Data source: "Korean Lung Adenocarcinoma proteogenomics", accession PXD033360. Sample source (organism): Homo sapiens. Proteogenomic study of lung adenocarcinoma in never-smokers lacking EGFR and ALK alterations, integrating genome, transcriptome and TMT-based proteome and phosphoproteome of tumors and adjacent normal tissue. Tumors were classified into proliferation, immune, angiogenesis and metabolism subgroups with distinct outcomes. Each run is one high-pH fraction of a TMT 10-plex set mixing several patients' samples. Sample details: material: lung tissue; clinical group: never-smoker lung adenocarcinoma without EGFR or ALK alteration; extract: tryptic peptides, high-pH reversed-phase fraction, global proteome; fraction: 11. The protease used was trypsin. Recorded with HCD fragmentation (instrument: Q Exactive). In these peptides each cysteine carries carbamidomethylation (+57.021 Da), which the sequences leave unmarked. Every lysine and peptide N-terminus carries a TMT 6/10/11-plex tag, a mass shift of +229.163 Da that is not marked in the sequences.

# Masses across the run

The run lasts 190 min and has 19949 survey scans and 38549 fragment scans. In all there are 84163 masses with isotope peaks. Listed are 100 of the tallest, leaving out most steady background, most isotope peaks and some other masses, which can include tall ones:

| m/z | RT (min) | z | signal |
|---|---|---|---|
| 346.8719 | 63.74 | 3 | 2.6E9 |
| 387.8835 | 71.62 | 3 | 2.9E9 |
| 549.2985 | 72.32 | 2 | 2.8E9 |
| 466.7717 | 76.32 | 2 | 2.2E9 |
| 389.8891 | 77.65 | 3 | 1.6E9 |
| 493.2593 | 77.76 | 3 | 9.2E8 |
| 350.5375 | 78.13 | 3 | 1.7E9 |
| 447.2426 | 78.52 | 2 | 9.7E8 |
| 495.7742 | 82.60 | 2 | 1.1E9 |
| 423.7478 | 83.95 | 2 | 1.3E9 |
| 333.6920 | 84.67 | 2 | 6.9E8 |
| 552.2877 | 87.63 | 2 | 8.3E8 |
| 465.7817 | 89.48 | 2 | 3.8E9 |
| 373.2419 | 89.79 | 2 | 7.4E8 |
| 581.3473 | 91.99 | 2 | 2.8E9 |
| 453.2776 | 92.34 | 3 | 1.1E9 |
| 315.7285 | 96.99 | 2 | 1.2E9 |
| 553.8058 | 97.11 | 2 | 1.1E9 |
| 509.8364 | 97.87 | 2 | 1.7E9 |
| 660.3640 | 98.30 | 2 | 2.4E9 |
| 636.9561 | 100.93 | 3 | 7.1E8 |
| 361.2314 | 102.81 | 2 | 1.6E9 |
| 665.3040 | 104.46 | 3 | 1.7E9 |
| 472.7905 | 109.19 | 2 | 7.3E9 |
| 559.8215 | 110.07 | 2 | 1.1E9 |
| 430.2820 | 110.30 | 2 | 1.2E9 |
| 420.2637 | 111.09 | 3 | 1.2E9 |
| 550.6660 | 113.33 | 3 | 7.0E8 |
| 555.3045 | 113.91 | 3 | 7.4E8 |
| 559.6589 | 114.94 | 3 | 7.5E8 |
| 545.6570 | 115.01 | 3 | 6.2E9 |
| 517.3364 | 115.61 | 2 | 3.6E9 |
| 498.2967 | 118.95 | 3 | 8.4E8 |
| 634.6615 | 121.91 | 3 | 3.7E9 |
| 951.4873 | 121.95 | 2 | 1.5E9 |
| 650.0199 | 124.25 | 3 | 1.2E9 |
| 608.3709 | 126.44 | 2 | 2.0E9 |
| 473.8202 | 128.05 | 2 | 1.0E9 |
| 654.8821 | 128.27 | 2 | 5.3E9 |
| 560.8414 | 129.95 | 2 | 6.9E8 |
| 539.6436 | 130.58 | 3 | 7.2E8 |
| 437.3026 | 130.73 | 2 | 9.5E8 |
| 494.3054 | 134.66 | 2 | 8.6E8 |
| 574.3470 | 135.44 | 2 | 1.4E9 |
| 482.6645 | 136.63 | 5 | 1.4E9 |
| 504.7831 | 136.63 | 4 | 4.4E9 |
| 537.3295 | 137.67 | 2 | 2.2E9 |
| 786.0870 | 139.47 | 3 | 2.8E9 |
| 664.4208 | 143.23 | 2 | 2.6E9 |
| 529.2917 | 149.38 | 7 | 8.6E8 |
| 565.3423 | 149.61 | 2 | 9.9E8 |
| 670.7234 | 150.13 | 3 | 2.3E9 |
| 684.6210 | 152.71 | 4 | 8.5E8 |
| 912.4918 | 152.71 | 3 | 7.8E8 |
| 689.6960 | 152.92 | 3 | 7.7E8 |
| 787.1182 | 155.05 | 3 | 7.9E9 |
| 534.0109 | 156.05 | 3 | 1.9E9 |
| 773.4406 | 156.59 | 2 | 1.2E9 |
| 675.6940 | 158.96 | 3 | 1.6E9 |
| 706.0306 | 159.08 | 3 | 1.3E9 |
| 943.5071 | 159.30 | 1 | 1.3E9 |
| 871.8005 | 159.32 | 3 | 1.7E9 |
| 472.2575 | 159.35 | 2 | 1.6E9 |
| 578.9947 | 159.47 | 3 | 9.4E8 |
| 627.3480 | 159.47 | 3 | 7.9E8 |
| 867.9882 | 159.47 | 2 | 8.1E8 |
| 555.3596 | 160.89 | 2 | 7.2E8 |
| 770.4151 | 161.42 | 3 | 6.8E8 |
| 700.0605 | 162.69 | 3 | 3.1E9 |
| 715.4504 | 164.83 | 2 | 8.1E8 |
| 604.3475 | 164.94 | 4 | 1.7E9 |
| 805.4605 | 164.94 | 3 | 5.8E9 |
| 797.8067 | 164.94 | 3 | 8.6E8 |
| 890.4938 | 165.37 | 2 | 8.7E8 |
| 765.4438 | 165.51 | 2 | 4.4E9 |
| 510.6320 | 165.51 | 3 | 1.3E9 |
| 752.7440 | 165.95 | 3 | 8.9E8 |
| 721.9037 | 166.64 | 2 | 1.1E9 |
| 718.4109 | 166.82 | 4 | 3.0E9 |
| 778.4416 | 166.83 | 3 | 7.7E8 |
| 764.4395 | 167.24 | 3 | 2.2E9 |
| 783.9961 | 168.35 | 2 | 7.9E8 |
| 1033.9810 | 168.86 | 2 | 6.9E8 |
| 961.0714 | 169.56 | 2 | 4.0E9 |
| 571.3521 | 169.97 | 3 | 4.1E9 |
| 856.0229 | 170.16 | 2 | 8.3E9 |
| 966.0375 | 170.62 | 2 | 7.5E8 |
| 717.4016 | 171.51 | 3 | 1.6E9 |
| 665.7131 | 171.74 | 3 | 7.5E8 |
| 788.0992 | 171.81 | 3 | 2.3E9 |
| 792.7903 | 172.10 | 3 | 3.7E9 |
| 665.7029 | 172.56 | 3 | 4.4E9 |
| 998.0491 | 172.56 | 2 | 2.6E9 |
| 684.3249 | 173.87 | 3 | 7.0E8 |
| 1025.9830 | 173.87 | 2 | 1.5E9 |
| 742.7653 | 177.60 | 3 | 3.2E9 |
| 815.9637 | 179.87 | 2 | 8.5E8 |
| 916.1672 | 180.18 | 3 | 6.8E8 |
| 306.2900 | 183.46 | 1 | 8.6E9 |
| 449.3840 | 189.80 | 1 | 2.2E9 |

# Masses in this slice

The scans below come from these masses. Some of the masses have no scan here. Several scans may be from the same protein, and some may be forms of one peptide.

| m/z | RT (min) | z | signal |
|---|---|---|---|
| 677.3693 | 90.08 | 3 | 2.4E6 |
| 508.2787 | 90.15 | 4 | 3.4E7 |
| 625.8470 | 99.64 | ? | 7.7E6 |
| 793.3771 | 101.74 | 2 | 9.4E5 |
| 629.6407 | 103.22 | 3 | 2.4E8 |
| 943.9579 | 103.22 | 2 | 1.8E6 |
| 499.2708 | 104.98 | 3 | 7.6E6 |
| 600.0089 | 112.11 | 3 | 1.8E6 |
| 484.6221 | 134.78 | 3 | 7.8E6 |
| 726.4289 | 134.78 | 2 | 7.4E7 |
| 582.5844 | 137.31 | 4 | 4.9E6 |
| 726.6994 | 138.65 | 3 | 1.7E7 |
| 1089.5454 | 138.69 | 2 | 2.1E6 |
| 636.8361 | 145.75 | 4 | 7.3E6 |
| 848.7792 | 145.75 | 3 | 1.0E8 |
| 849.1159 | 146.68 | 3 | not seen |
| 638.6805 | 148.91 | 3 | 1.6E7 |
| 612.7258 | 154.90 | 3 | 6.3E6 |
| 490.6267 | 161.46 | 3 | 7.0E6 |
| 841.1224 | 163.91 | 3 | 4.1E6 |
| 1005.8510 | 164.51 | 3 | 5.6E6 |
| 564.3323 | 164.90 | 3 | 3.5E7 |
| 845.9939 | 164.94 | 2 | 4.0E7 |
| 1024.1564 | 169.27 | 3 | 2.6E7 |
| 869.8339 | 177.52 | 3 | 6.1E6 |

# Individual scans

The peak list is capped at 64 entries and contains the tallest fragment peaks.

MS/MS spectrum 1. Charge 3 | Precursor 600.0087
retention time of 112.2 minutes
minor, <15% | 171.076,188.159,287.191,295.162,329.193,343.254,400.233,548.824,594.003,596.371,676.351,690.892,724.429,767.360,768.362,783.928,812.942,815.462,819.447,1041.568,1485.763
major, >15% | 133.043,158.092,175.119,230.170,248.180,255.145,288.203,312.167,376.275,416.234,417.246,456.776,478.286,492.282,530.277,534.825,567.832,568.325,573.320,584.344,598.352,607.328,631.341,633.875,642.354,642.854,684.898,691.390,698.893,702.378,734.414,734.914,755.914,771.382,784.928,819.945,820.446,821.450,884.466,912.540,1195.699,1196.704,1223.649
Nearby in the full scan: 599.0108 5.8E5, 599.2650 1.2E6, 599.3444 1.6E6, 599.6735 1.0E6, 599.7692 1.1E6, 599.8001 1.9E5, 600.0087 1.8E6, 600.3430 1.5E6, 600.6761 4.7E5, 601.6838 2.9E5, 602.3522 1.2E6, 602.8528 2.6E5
Call: LNRQNQIAVDEIR, near certain
From: Myeloperoxidase (MPO, P05164)
Matched peaks:
175.119,y1
288.203,y2
417.246,y3
631.341,y5
702.378,y6
815.462,y7
343.254,b1
492.282,b6 2+
548.824,b7 2+
584.344,b8 2+
633.875,b9 2+
691.390,b10 2+
755.914,b11 2+
158.092,y1-NH3
596.371,b3-NH3
724.429,b4-NH3
594.003,p-H2O 3+
230.170,whole tag

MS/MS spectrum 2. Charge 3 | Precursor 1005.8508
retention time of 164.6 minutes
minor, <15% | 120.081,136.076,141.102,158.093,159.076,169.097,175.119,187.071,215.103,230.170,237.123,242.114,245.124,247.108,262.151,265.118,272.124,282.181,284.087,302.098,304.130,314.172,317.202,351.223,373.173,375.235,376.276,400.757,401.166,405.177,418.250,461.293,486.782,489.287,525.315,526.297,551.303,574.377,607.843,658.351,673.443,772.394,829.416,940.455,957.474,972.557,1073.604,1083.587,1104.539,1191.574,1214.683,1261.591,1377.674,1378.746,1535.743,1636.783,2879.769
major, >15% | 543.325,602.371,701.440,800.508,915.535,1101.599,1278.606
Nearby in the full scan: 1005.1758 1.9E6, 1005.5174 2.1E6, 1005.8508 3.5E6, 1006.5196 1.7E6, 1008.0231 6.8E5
Call: STALVVDGELYTGTVSSFQGNDPAISR with an M+2 precursor, near certain
From: Semaphorin-4B (SEMA4B, Q9NPR2)
Matched peaks:
175.119,y1
262.151,y2
375.235,y3
543.325,y5
658.351,y6
772.394,y7
829.416,y8
957.474,y9
1104.539,y10
1191.574,y11
1278.606,y12
1377.674,y13
1535.743,y15
1636.783,y16
317.202,b1
418.250,b2
489.287,b3
602.371,b4
701.440,b5
800.508,b6
915.535,b7
972.557,b8
1101.599,b9
1214.683,b10
158.093,y1-NH3
245.124,y2-NH3
525.315,y5-H2O
526.297,y5-NH3
940.455,y9-NH3
1261.591,y12-NH3
1083.587,b9-H2O
461.293,a3
574.377,a4
673.443,a5
1073.604,a9
141.102,PA-CO internal
159.076,TG internal
169.097,PA internal
187.071,GE internal
215.103,VD internal
237.123,YT-CO internal
247.108,YT-H2O internal
265.118,YT internal
272.124,VDG internal
282.181,PAI internal
284.087,DGE-H2O internal
302.098,DGE internal
314.172,VVD internal
401.166,VDGE internal
120.081,immonium F
136.076,immonium Y
230.170,whole tag

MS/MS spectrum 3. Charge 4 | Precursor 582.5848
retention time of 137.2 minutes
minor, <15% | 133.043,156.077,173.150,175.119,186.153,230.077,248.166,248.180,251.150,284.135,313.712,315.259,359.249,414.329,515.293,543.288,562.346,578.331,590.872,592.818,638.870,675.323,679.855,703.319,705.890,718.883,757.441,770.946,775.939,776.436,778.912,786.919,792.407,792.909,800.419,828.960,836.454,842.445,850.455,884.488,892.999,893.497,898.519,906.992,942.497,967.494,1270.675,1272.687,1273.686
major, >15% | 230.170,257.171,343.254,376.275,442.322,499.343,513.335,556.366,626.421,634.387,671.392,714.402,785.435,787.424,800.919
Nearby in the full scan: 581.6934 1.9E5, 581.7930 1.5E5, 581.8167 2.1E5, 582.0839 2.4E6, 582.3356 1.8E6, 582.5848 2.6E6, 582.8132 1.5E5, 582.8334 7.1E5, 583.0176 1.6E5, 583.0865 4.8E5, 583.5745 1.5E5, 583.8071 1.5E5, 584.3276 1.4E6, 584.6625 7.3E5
Call: RKHSSSSNSQGSIHK, toss-up
From: Protein FAM83B (FAM83B, Q5T0W9), if the peptide is right
Matched peaks:
376.275,y1
513.335,y2
257.171,y2 2+
626.421,y3
313.712,y3 2+
898.519,y6
1273.686,y10
792.909,y13 2+
359.249,y1-NH3
562.346,b6-H2O 2+
842.445,b12-H2O 2+
578.331,p-NH3 4+
230.170,whole tag

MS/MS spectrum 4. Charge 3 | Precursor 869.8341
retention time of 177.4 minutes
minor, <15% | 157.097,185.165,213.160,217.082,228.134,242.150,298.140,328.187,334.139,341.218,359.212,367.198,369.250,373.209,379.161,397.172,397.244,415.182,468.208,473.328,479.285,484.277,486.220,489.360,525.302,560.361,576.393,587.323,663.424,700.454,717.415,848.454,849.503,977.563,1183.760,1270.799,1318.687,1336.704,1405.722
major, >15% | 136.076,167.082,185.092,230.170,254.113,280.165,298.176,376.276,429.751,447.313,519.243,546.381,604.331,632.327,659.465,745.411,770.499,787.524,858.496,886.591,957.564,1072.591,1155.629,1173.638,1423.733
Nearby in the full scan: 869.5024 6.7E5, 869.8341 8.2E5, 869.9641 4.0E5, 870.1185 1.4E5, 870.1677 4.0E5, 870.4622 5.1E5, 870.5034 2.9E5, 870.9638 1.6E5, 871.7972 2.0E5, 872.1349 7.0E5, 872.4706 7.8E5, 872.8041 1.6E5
Call: ECIILVDTYSPSLVQLVAK with an M+1 precursor, near certain
From: Proactivator polypeptide-like 1 (PSAPL1, Q6NUJ1)
Matched peaks:
376.276,y1
447.313,y2
546.381,y3
659.465,y4
787.524,y5
886.591,y6
1183.760,y9
1270.799,y10
359.212,b1
519.243,b2
632.327,b3
745.411,b4
858.496,b5
957.564,b6
1072.591,b7
1173.638,b8
1336.704,b9
1423.733,b10
770.499,y5-NH3
1155.629,b8-H2O
1318.687,b9-H2O
1405.722,b10-H2O
604.331,a3
717.415,a4
157.097,SP-CO internal
167.082,SP-H2O internal
185.092,SP internal
185.165,LV-CO internal
213.160,LV internal
217.082,DT internal
228.134,VQ internal
242.150,QL internal
280.165,PSL-H2O internal
298.176,PSL internal
328.187,LVD internal
341.218,LVQ internal
397.244,PSLV internal
525.302,PSLVQ internal
136.076,immonium Y
230.170,whole tag

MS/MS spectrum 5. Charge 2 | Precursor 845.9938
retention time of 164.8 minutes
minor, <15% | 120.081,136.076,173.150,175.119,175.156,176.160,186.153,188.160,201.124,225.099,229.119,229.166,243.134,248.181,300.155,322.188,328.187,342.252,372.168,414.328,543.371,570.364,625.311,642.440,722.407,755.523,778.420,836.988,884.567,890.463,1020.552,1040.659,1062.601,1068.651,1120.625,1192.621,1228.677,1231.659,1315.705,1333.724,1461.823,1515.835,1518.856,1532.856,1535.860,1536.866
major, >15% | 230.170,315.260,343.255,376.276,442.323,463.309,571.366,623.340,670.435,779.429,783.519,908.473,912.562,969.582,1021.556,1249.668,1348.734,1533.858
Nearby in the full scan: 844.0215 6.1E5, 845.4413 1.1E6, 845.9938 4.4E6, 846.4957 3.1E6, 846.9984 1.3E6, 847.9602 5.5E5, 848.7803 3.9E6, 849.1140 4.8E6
Call: LVEVLEGVCSK, near certain
From: Protein disulfide isomerase CRELD1 (CRELD1, Q96HD1)
Matched peaks:
376.276,y1
463.309,y2
623.340,y3
722.407,y4
779.429,y5
908.473,y6
1021.556,y7
1120.625,y8
1249.668,y9
1348.734,y10
343.255,b1
442.323,b2
571.366,b3
670.435,b4
783.519,b5
912.562,b6
969.582,b7
1068.651,b8
1228.677,b9
1315.705,b10
890.463,y6-H2O
1231.659,y9-H2O
315.260,a1
414.328,a2
543.371,a3
642.440,a4
755.523,a5
884.567,a6
1040.659,a8
836.988,p-H2O 2+
201.124,VE-CO internal
229.119,VE internal
243.134,LE internal
300.155,LEG internal
328.187,VEV internal
230.170,whole tag

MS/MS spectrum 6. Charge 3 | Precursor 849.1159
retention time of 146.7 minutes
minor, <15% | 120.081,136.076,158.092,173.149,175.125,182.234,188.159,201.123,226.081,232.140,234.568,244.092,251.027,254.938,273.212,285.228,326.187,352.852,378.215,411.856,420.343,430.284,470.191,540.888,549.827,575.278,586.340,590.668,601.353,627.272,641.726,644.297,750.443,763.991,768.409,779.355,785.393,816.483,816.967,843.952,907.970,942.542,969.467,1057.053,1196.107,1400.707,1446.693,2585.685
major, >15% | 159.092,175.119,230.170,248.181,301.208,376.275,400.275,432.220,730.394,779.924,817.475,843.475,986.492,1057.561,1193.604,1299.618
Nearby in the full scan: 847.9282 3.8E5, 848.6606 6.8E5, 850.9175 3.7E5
Call: AVSNEIVRFPTDQLTPDQER with an M+1 precursor, near certain
From: Myeloperoxidase (MPO, P05164)
Matched peaks:
175.119,y1
432.220,y3
644.297,y5
986.492,y8
1299.618,y11
1446.693,y12
907.970,y15 2+
301.208,b1
400.275,b2
601.353,b4
730.394,b5
843.475,b6
942.542,b7
549.827,b8 2+
779.924,b12 2+
843.952,b13 2+
1057.053,b17 2+
158.092,y1-NH3
627.272,y5-NH3
969.467,y8-NH3
273.212,a1
226.081,NE-H2O internal
244.092,NE internal
470.191,PDQE internal
120.081,immonium F
230.170,whole tag
1057.561,b17 2+ M+1

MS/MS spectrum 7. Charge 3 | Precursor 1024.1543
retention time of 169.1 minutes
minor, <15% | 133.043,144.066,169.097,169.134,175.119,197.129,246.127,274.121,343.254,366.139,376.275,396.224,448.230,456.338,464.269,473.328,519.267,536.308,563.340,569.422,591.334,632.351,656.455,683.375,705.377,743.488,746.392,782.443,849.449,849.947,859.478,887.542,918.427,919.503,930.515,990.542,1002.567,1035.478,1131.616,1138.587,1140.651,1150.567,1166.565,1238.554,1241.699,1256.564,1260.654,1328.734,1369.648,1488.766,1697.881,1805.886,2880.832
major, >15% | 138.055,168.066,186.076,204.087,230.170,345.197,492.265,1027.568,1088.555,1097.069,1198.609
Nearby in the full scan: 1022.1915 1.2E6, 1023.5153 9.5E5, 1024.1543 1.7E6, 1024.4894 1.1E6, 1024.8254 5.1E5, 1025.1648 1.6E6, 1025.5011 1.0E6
Call: DFVNCSTLPALNLASWR, glycosylated (about 876 Da of glycan, composition uncertain), taking the precursor as the M+1 isotope peak, very likely
From: Myeloperoxidase (MPO, P05164)
Matched peaks:
175.119,y1
448.230,y3
519.267,y4
632.351,y5
746.392,y6
859.478,y7
930.515,y8
1027.568,y9
1140.651,y10
1241.699,y11
1328.734,y12
1488.766,y13
345.197,b1
492.265,b2
591.334,b3
705.377,b4
1166.565,b8
1035.478,b7-H2O
464.269,a2
563.340,a3
138.055,ox HexNAc fragment
144.066,ox HexNAc fragment
168.066,ox HexNAc-2H2O
186.076,ox HexNAc-H2O
204.087,ox HexNAc
366.139,ox HexHexNAc
1097.069,Y0 2+
1198.609,Y1 2+
169.097,PA internal
274.121,SW internal
396.224,PALN internal
133.043,immonium C(cam)
230.170,whole tag

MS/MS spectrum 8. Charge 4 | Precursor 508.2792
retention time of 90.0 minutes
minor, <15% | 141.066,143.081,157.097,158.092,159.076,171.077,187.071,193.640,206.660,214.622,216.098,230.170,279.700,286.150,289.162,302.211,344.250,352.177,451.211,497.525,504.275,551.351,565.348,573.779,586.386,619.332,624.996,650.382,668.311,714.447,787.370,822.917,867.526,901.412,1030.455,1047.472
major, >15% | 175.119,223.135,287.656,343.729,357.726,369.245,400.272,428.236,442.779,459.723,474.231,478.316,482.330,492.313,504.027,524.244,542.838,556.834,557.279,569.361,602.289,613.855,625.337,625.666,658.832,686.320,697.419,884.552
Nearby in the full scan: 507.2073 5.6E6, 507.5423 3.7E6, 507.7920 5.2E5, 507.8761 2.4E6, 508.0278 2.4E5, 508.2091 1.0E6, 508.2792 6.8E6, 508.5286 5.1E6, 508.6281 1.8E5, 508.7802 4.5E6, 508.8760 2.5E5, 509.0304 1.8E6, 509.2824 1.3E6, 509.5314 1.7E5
Call: RLSQIGVENTEENRR, near certain
From: Fructose-bisphosphate aldolase C (ALDOC, P09972)
Matched peaks:
175.119,y1
223.135,y3 2+
287.656,y4 2+
352.177,y5 2+
459.723,y7 2+
1047.472,y8
524.244,y8 2+
573.779,y9 2+
602.289,y10 2+
658.832,y11 2+
822.917,y14 2+
193.640,b1 2+
586.386,b3
714.447,b4
357.726,b4 2+
884.552,b6
442.779,b6 2+
492.313,b7 2+
556.834,b8 2+
613.855,b9 2+
619.332,b14 3+
158.092,y1-NH3
428.236,y3-NH3
214.622,y3-NH3 2+
557.279,y4-NH3
686.320,y5-NH3
787.370,y6-NH3
901.412,y7-NH3
451.211,y7-NH3 2+
1030.455,y8-NH3
482.330,b2-NH3
569.361,b3-NH3
697.419,b4-NH3
867.526,b6-NH3
504.027,p-NH3 4+
157.097,GV internal
216.098,SQ internal
230.170,whole tag
504.275,p-NH3 4+ M+1

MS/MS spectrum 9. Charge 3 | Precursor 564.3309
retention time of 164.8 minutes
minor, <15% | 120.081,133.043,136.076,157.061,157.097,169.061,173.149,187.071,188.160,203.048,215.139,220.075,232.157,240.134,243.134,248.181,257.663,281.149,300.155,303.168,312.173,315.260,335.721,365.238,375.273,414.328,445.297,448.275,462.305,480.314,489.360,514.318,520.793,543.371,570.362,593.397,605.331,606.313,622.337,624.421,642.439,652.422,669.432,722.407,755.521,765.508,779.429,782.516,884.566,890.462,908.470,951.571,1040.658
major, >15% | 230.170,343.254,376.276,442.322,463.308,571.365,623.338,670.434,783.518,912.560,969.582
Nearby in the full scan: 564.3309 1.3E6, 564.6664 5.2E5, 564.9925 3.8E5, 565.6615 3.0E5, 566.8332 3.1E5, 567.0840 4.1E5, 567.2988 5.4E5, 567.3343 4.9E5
Same neutral mass as scan 5, at another charge and at about the same time. Shared peaks include scan 5's b6, b7, y1, y2, y3, y4, y5 and y6.
Call: LVEVLEGVCSK, near certain
From: Protein disulfide isomerase CRELD1 (CRELD1, Q96HD1)
Matched peaks:
376.276,y1
463.308,y2
232.157,y2 2+
623.338,y3
312.173,y3 2+
722.407,y4
779.429,y5
908.470,y6
343.254,b1
442.322,b2
571.365,b3
670.434,b4
783.518,b5
912.560,b6
969.582,b7
445.297,y2-H2O
605.331,y3-H2O
606.313,y3-NH3
303.168,y3-H2O 2+
890.462,y6-H2O
652.422,b4-H2O
765.508,b5-H2O
951.571,b7-H2O
315.260,a1
414.328,a2
543.371,a3
642.439,a4
755.521,a5
884.566,a6
157.097,GV internal
169.061,EG-H2O internal
187.071,EG internal
215.139,LE-CO internal
243.134,LE internal
300.155,LEG internal
133.043,immonium C(cam)
230.170,whole tag

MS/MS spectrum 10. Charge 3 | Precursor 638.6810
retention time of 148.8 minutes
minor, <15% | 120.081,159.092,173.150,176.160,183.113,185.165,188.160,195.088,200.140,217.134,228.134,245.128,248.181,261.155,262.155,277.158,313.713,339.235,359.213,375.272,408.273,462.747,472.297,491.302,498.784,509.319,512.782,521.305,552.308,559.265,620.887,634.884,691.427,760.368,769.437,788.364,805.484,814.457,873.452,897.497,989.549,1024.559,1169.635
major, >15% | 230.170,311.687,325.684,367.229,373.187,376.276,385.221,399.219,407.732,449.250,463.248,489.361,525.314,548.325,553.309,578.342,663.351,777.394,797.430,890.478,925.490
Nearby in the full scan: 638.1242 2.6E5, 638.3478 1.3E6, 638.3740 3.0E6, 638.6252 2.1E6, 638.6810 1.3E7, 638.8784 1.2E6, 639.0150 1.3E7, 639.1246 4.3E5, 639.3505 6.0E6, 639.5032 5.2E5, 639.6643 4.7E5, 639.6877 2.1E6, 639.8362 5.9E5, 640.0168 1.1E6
Call: HWPFQVINDGDK, near certain
From: Heat shock 70 kDa protein 1A (HSPA1A, P0DMV8)
Matched peaks:
376.276,y1
491.302,y2
548.325,y3
663.351,y4
777.394,y5
890.478,y6
989.549,y7
367.229,b1
553.309,b2
277.158,b2 2+
325.684,b3 2+
797.430,b4
399.219,b4 2+
925.490,b5
463.248,b5 2+
1024.559,b6
512.782,b6 2+
760.368,y5-NH3
873.452,y6-NH3
339.235,a1
525.314,a2
769.437,a4
897.497,a5
200.140,QV-CO internal
217.134,PF-CO internal
228.134,QV internal
245.128,PF internal
373.187,PFQ internal
559.265,WPFQ internal
120.081,immonium F
159.092,immonium W
230.170,whole tag

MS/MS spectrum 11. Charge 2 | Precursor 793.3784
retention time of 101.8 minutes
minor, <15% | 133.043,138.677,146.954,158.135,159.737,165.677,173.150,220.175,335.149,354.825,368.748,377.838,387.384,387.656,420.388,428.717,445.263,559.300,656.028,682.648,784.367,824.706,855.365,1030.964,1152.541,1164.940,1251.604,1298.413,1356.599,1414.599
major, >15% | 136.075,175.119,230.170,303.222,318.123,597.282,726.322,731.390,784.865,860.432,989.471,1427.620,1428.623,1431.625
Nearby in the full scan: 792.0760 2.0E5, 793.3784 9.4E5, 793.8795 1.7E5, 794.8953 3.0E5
Call: TNNTAEEYVCR, near certain
From: Protein-glutamine gamma-glutamyltransferase 2 (TGM2, P21980)
Matched peaks:
175.119,y1
335.149,y2
597.282,y4
726.322,y5
855.365,y6
445.263,b2
559.300,b3
731.390,b5
860.432,b6
989.471,b7
1152.541,b8
1251.604,b9
318.123,y2-NH3
303.222,a1
784.367,p-H2O 2+
784.865,p-NH3 2+
133.043,immonium C(cam)
136.075,immonium Y
230.170,whole tag

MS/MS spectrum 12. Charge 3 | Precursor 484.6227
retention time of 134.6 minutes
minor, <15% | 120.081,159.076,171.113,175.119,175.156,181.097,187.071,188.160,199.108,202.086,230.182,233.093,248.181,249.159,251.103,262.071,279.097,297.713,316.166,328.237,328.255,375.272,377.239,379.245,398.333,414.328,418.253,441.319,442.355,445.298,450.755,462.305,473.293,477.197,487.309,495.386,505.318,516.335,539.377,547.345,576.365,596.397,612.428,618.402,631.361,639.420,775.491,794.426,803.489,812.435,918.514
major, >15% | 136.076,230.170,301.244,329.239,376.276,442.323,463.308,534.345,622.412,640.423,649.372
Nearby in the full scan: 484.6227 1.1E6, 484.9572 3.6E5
Call: VLPTYDASK, near certain
From: Filamin-B (FLNB, O75369)
Matched peaks:
376.276,y1
463.308,y2
534.345,y3
649.372,y4
812.435,y5
329.239,b1
442.323,b2
539.377,b3
640.423,b4
803.489,b5
918.514,b6
445.298,y2-H2O
516.335,y3-H2O
631.361,y4-H2O
794.426,y5-H2O
622.412,b4-H2O
301.244,a1
414.328,a2
612.428,a4
775.491,a5
159.076,AS internal
171.113,PT-CO internal
181.097,PT-H2O internal
187.071,DA internal
199.108,PT internal
251.103,YD-CO internal
279.097,YD internal
477.197,PTYD internal
136.076,immonium Y
230.170,whole tag

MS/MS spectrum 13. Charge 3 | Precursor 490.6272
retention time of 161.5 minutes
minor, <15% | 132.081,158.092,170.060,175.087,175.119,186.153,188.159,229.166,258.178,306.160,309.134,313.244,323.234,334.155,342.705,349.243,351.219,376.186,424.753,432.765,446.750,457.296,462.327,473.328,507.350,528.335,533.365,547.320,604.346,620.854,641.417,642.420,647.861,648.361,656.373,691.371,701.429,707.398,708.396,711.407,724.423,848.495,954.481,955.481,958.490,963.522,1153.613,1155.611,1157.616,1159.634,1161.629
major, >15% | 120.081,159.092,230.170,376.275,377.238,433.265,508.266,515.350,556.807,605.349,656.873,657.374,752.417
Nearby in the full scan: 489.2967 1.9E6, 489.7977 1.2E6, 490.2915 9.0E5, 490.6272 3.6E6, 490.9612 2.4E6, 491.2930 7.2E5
Call: FLDFWRK, very likely
From: Nuclear protein localization protein 4 homolog (NPLOC4, Q8TAT6)
Matched peaks:
376.275,y1
433.265,y4 2+
547.320,y6 2+
377.238,b1
605.349,b3
752.417,b4
515.350,y2-NH3
258.178,y2-NH3 2+
701.429,y3-NH3
351.219,y3-NH3 2+
848.495,y4-NH3
424.753,y4-NH3 2+
963.522,y5-NH3
349.243,a1
462.327,a2
724.423,a4
306.160,FW-CO internal
334.155,FW internal
376.186,LDF internal
120.081,immonium F
159.092,immonium W
230.170,whole tag

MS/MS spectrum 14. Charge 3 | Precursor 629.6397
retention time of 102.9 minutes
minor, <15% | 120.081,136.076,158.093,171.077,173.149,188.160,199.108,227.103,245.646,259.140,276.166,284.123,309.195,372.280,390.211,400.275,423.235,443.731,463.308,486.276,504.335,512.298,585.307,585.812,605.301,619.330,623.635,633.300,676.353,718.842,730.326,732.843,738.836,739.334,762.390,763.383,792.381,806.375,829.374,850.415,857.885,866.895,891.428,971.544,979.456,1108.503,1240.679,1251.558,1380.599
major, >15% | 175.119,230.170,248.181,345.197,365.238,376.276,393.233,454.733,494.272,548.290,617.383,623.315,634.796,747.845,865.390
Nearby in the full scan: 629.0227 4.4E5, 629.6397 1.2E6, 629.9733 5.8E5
Call: YPEGSSEEREAFTR, near certain
From: Protein-glutamine gamma-glutamyltransferase 2 (TGM2, P21980)
Matched peaks:
175.119,y1
276.166,y2
423.235,y3
494.272,y4
623.315,y5
390.211,y6 2+
454.733,y7 2+
634.796,y11 2+
747.845,y13 2+
393.233,b1
619.330,b3
676.353,b4
763.383,b5
850.415,b6
979.456,b7
1108.503,b8
732.843,b11 2+
806.375,b12 2+
158.093,y1-NH3
259.140,y2-NH3
605.301,y5-H2O
762.390,y6-NH3
891.428,y7-NH3
1251.558,y11-NH3
1380.599,y12-NH3
738.836,y13-H2O 2+
739.334,y13-NH3 2+
365.238,a1
623.635,p-H2O 3+
199.108,PE-CO internal
227.103,PE internal
284.123,PEG internal
120.081,immonium F
136.076,immonium Y
230.170,whole tag

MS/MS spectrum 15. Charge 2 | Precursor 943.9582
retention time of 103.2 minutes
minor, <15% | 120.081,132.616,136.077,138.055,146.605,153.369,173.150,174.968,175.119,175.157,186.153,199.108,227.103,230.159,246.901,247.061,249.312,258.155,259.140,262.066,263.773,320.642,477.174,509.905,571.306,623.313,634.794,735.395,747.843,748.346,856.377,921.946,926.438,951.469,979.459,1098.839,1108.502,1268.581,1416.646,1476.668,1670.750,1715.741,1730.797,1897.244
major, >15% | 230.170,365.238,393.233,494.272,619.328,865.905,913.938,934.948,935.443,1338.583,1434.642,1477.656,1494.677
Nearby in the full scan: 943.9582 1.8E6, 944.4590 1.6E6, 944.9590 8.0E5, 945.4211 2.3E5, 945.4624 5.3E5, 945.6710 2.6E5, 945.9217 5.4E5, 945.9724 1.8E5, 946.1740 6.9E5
Same neutral mass as scan 14, at another charge and at about the same time. Recurring here: scan 14's b3, b7, b8, y1, y4, y5, y11 2+ and y13 2+.
Call: YPEGSSEEREAFTR, near certain
From: Protein-glutamine gamma-glutamyltransferase 2 (TGM2, P21980)
Matched peaks:
175.119,y1
494.272,y4
623.313,y5
1268.581,y11
634.794,y11 2+
1494.677,y13
747.843,y13 2+
393.233,b1
619.328,b3
979.459,b7
1108.502,b8
258.155,y2-H2O
259.140,y2-NH3
1476.668,y13-H2O
1477.656,y13-NH3
365.238,a1
934.948,p-H2O 2+
935.443,p-NH3 2+
199.108,PE-CO internal
227.103,PE internal
120.081,immonium F
136.077,immonium Y
230.170,whole tag

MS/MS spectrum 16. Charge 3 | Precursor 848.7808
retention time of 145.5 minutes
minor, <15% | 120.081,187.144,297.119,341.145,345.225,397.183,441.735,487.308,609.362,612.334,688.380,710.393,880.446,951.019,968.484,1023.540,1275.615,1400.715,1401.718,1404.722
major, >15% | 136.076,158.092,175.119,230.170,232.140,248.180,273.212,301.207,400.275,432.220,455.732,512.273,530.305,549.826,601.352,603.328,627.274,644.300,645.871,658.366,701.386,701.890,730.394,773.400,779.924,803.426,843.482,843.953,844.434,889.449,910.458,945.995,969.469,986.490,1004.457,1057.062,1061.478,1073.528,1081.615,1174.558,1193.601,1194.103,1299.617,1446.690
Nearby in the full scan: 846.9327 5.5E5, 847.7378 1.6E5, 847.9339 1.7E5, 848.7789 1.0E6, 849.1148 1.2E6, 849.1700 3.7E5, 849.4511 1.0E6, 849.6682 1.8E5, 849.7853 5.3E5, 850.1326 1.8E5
Call: AVSNEIVRFPTDQLTPDQER, near certain
From: Myeloperoxidase (MPO, P05164)
Matched peaks:
175.119,y1
432.220,y3
644.300,y5
986.490,y8
1299.617,y11
1446.690,y12
301.207,b1
400.275,b2
487.308,b3
601.352,b4
730.394,b5
843.482,b6
549.826,b8 2+
779.924,b12 2+
843.953,b13 2+
951.019,b15 2+
1057.062,b17 2+
158.092,y1-NH3
627.274,y5-NH3
968.484,y8-H2O
969.469,y8-NH3
1081.615,b8-NH3
273.212,a1
341.145,PDQ internal
120.081,immonium F
230.170,whole tag
Probably mixed in: VASGNDHLVM[Oxidation]LTADGDLYTLGCGEQGQLGR/4 at m/z 848.92, with y2 232.140, y3 345.225, y5 530.305, y6 658.366, b6 773.400, b7 910.458, y9 1004.457, b8 1023.540, y10 1061.478, y11 1174.558, y12 1275.615

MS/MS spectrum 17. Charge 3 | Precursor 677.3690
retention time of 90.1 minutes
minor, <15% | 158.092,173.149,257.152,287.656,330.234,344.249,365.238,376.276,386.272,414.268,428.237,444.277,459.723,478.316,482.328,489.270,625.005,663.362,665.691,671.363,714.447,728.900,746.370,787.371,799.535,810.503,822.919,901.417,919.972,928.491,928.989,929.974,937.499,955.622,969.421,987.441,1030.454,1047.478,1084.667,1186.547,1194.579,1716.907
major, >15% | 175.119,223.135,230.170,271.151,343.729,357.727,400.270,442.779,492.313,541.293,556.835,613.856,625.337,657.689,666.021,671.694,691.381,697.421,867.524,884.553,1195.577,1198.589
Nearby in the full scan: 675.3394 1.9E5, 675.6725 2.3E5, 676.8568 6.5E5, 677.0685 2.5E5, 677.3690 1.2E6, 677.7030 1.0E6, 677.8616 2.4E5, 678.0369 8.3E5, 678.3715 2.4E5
Same neutral mass as scan 8, in a different charge state and at about the same time. The peaks in common include that scan's b8 2+, b9 2+, y1, y3 2+, y4 2+, y7 2+, y8 and y14 2+.
Call: RLSQIGVENTEENRR, near certain
From: Fructose-bisphosphate aldolase C (ALDOC, P09972)
Matched peaks:
175.119,y1
223.135,y3 2+
287.656,y4 2+
459.723,y7 2+
1047.478,y8
822.919,y14 2+
386.272,b1
714.447,b4
357.727,b4 2+
414.268,b5 2+
884.553,b6
442.779,b6 2+
492.313,b7 2+
556.835,b8 2+
613.856,b9 2+
728.900,b11 2+
928.491,b14 2+
158.092,y1-NH3
428.237,y3-NH3
787.371,y6-NH3
901.417,y7-NH3
1030.454,y8-NH3
1186.547,y10-NH3
482.328,b2-NH3
697.421,b4-NH3
810.503,b5-NH3
867.524,b6-NH3
919.972,b14-NH3 2+
671.363,p-H2O 3+
671.694,p-NH3 3+
271.151,NR internal
230.170,whole tag
928.989,b14 2+ M+1

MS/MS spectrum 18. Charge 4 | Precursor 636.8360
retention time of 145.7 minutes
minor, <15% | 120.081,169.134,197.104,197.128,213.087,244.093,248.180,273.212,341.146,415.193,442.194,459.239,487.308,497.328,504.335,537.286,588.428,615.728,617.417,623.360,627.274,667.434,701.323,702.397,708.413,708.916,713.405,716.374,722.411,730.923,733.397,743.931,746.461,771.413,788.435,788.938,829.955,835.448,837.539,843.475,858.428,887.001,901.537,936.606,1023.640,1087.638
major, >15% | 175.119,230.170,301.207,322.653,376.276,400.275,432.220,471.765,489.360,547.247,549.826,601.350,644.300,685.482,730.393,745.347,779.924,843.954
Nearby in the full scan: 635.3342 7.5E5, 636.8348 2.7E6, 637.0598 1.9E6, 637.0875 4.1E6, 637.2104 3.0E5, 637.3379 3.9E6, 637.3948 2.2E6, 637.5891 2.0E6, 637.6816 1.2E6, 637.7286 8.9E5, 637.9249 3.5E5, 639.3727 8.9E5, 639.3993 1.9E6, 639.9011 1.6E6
The same neutral mass as scan 16, in a different charge state and at about the same time. The peaks in common include scan 16's b5, b6, b8 2+, b12 2+, b13 2+, y1, y3 and y5.
Call: AVSNEIVRFPTDQLTPDQER, near certain
From: Myeloperoxidase (MPO, P05164)
Matched peaks:
175.119,y1
432.220,y3
547.247,y4
644.300,y5
322.653,y5 2+
745.347,y6
858.428,y7
301.207,b1
400.275,b2
487.308,b3
601.350,b4
730.393,b5
843.475,b6
549.826,b8 2+
623.360,b9 2+
722.411,b11 2+
779.924,b12 2+
843.954,b13 2+
415.193,y3-NH3
627.274,y5-NH3
713.405,b11-H2O 2+
771.413,b12-NH3 2+
835.448,b13-NH3 2+
273.212,a1
702.397,a5
213.087,PD internal
244.093,NE internal
341.146,PDQ internal
442.194,PTDQ internal
120.081,immonium F
230.170,whole tag

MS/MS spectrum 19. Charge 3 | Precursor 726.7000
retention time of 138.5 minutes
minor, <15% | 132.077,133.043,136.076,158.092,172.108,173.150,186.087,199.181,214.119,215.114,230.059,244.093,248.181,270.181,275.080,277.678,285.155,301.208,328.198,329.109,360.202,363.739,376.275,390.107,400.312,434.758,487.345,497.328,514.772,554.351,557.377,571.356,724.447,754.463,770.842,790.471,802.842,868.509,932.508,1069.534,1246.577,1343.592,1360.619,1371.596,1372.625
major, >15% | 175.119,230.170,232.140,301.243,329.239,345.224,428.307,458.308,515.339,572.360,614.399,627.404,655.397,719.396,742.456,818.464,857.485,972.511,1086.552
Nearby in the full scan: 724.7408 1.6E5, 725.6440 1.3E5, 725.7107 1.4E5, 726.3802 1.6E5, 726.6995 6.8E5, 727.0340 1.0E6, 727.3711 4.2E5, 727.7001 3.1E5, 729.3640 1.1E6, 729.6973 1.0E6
Call: VVSGM[Oxidation]VNCNDDQGVLLGR, near certain
From: Protein-glutamine gamma-glutamyltransferase 2 (TGM2, P21980)
Matched peaks:
175.119,y1
232.140,y2
345.224,y3
458.308,y4
557.377,y5
614.399,y6
742.456,y7
857.485,y8
972.511,y9
1086.552,y10
1246.577,y11
1360.619,y12
329.239,b1
428.307,b2
515.339,b3
572.360,b4
719.396,b5
818.464,b6
932.508,b7
158.092,y1-NH3
215.114,y2-NH3
328.198,y3-NH3
1069.534,y10-NH3
1343.592,y12-NH3
497.328,b3-H2O
554.351,b4-H2O
655.397,b5-CH4SO
754.463,b6-CH4SO
868.509,b7-CH4SO
301.243,a1
400.312,a2
487.345,a3
790.471,a6
186.087,QG internal
214.119,VN internal
244.093,DQ internal
270.181,GVL internal
275.080,NC internal
285.155,QGV internal
390.107,CND internal
133.043,immonium C(cam)
230.170,whole tag

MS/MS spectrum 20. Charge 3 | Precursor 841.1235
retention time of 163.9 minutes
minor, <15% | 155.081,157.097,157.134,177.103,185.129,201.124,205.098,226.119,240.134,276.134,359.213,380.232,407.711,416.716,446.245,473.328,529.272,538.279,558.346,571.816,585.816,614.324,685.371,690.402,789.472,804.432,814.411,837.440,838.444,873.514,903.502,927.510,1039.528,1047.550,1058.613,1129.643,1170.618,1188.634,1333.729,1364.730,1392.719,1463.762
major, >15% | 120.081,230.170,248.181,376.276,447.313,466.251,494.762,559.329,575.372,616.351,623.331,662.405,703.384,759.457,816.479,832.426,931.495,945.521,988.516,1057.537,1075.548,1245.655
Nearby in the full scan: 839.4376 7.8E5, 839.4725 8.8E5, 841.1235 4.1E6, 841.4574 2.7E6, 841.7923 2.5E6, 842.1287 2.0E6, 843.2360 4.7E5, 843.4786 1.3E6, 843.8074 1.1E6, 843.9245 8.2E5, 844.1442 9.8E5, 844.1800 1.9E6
Call: ESIGSEVGSLGFAIEGPSQAK, near certain
From: Filamin-B (FLNB, O75369)
Matched peaks:
376.276,y1
447.313,y2
575.372,y3
662.405,y4
759.457,y5
380.232,y5 2+
816.479,y6
945.521,y7
1058.613,y8
1129.643,y9
1333.729,y11
359.213,b1
446.245,b2
559.329,b3
616.351,b4
703.384,b5
832.426,b6
931.495,b7
988.516,b8
1075.548,b9
1188.634,b10
1245.655,b11
1392.719,b12
1463.762,b13
558.346,y3-NH3
927.510,y7-H2O
685.371,b5-H2O
814.411,b6-H2O
1057.537,b9-H2O
1170.618,b10-H2O
804.432,a6
903.502,a7
1047.550,a9
1364.730,a12
155.081,GP internal
157.097,VG internal
157.134,AI-CO internal
177.103,GF-CO internal
185.129,AI internal
201.124,SI internal
205.098,GF internal
276.134,GFA internal
120.081,immonium F
230.170,whole tag

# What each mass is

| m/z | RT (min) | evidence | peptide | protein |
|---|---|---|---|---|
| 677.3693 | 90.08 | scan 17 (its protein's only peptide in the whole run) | RLSQIGVENTEENRR | ALDOC (rests on one peptide) |
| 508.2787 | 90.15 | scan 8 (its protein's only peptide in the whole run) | RLSQIGVENTEENRR | ALDOC (rests on one peptide) |
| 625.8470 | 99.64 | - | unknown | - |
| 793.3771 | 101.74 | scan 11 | TNNTAEEYVCR | TGM2 |
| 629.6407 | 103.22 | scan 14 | YPEGSSEEREAFTR | TGM2 |
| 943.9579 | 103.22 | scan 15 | YPEGSSEEREAFTR | TGM2 |
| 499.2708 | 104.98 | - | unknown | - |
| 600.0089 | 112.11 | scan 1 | LNRQNQIAVDEIR | MPO |
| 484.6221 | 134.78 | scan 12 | VLPTYDASK | FLNB |
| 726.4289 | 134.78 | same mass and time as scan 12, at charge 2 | VLPTYDASK | FLNB |
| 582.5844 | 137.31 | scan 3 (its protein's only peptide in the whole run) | RKHSSSSNSQGSIHK (uncertain) | FAM83B, if the peptide is right (rests on one peptide) |
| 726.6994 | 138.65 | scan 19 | VVSGM[Oxidation]VNCNDDQGVLLGR | TGM2 |
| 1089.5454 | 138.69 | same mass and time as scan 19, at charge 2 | VVSGM[Oxidation]VNCNDDQGVLLGR | TGM2 |
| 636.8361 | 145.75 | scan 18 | AVSNEIVRFPTDQLTPDQER | MPO |
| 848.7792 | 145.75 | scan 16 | AVSNEIVRFPTDQLTPDQER | MPO |
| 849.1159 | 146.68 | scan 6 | AVSNEIVRFPTDQLTPDQER with an M+1 precursor | MPO |
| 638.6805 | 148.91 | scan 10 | HWPFQVINDGDK | HSPA1A |
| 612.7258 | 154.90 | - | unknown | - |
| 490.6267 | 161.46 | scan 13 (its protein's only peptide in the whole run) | FLDFWRK | NPLOC4 (rests on one peptide) |
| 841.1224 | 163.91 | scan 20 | ESIGSEVGSLGFAIEGPSQAK | FLNB |
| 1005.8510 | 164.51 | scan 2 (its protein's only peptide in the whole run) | STALVVDGELYTGTVSSFQGNDPAISR with an M+2 precursor | SEMA4B (rests on one peptide) |
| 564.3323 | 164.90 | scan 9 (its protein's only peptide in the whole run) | LVEVLEGVCSK | CRELD1 (rests on one peptide) |
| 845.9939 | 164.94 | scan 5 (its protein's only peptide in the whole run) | LVEVLEGVCSK | CRELD1 (rests on one peptide) |
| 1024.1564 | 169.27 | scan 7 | DFVNCSTLPALNLASWR carrying about 876 Da of N-glycan of unsettled composition, taking the precursor as the M+1 isotope peak | MPO |
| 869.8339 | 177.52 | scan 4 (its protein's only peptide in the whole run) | ECIILVDTYSPSLVQLVAK with an M+1 precursor | PSAPL1 (rests on one peptide) |

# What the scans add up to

- Scans 1, 6, 7, 16 and 18: 3 peptides of Myeloperoxidase (MPO, P05164). These scans cover residues 229-248, 557-569 and 726-742 of its 745 residues.
- Scans 11, 14, 15 and 19: 3 peptides of Protein-glutamine gamma-glutamyltransferase 2 (TGM2, P21980). These scans cover residues 223-240, 445-458 and 496-506 of its 687 residues.
- Scans 12 and 20: 2 peptides of Filamin-B (FLNB, O75369). These scans cover residues 573-593 and 1511-1519 of its 2602 residues.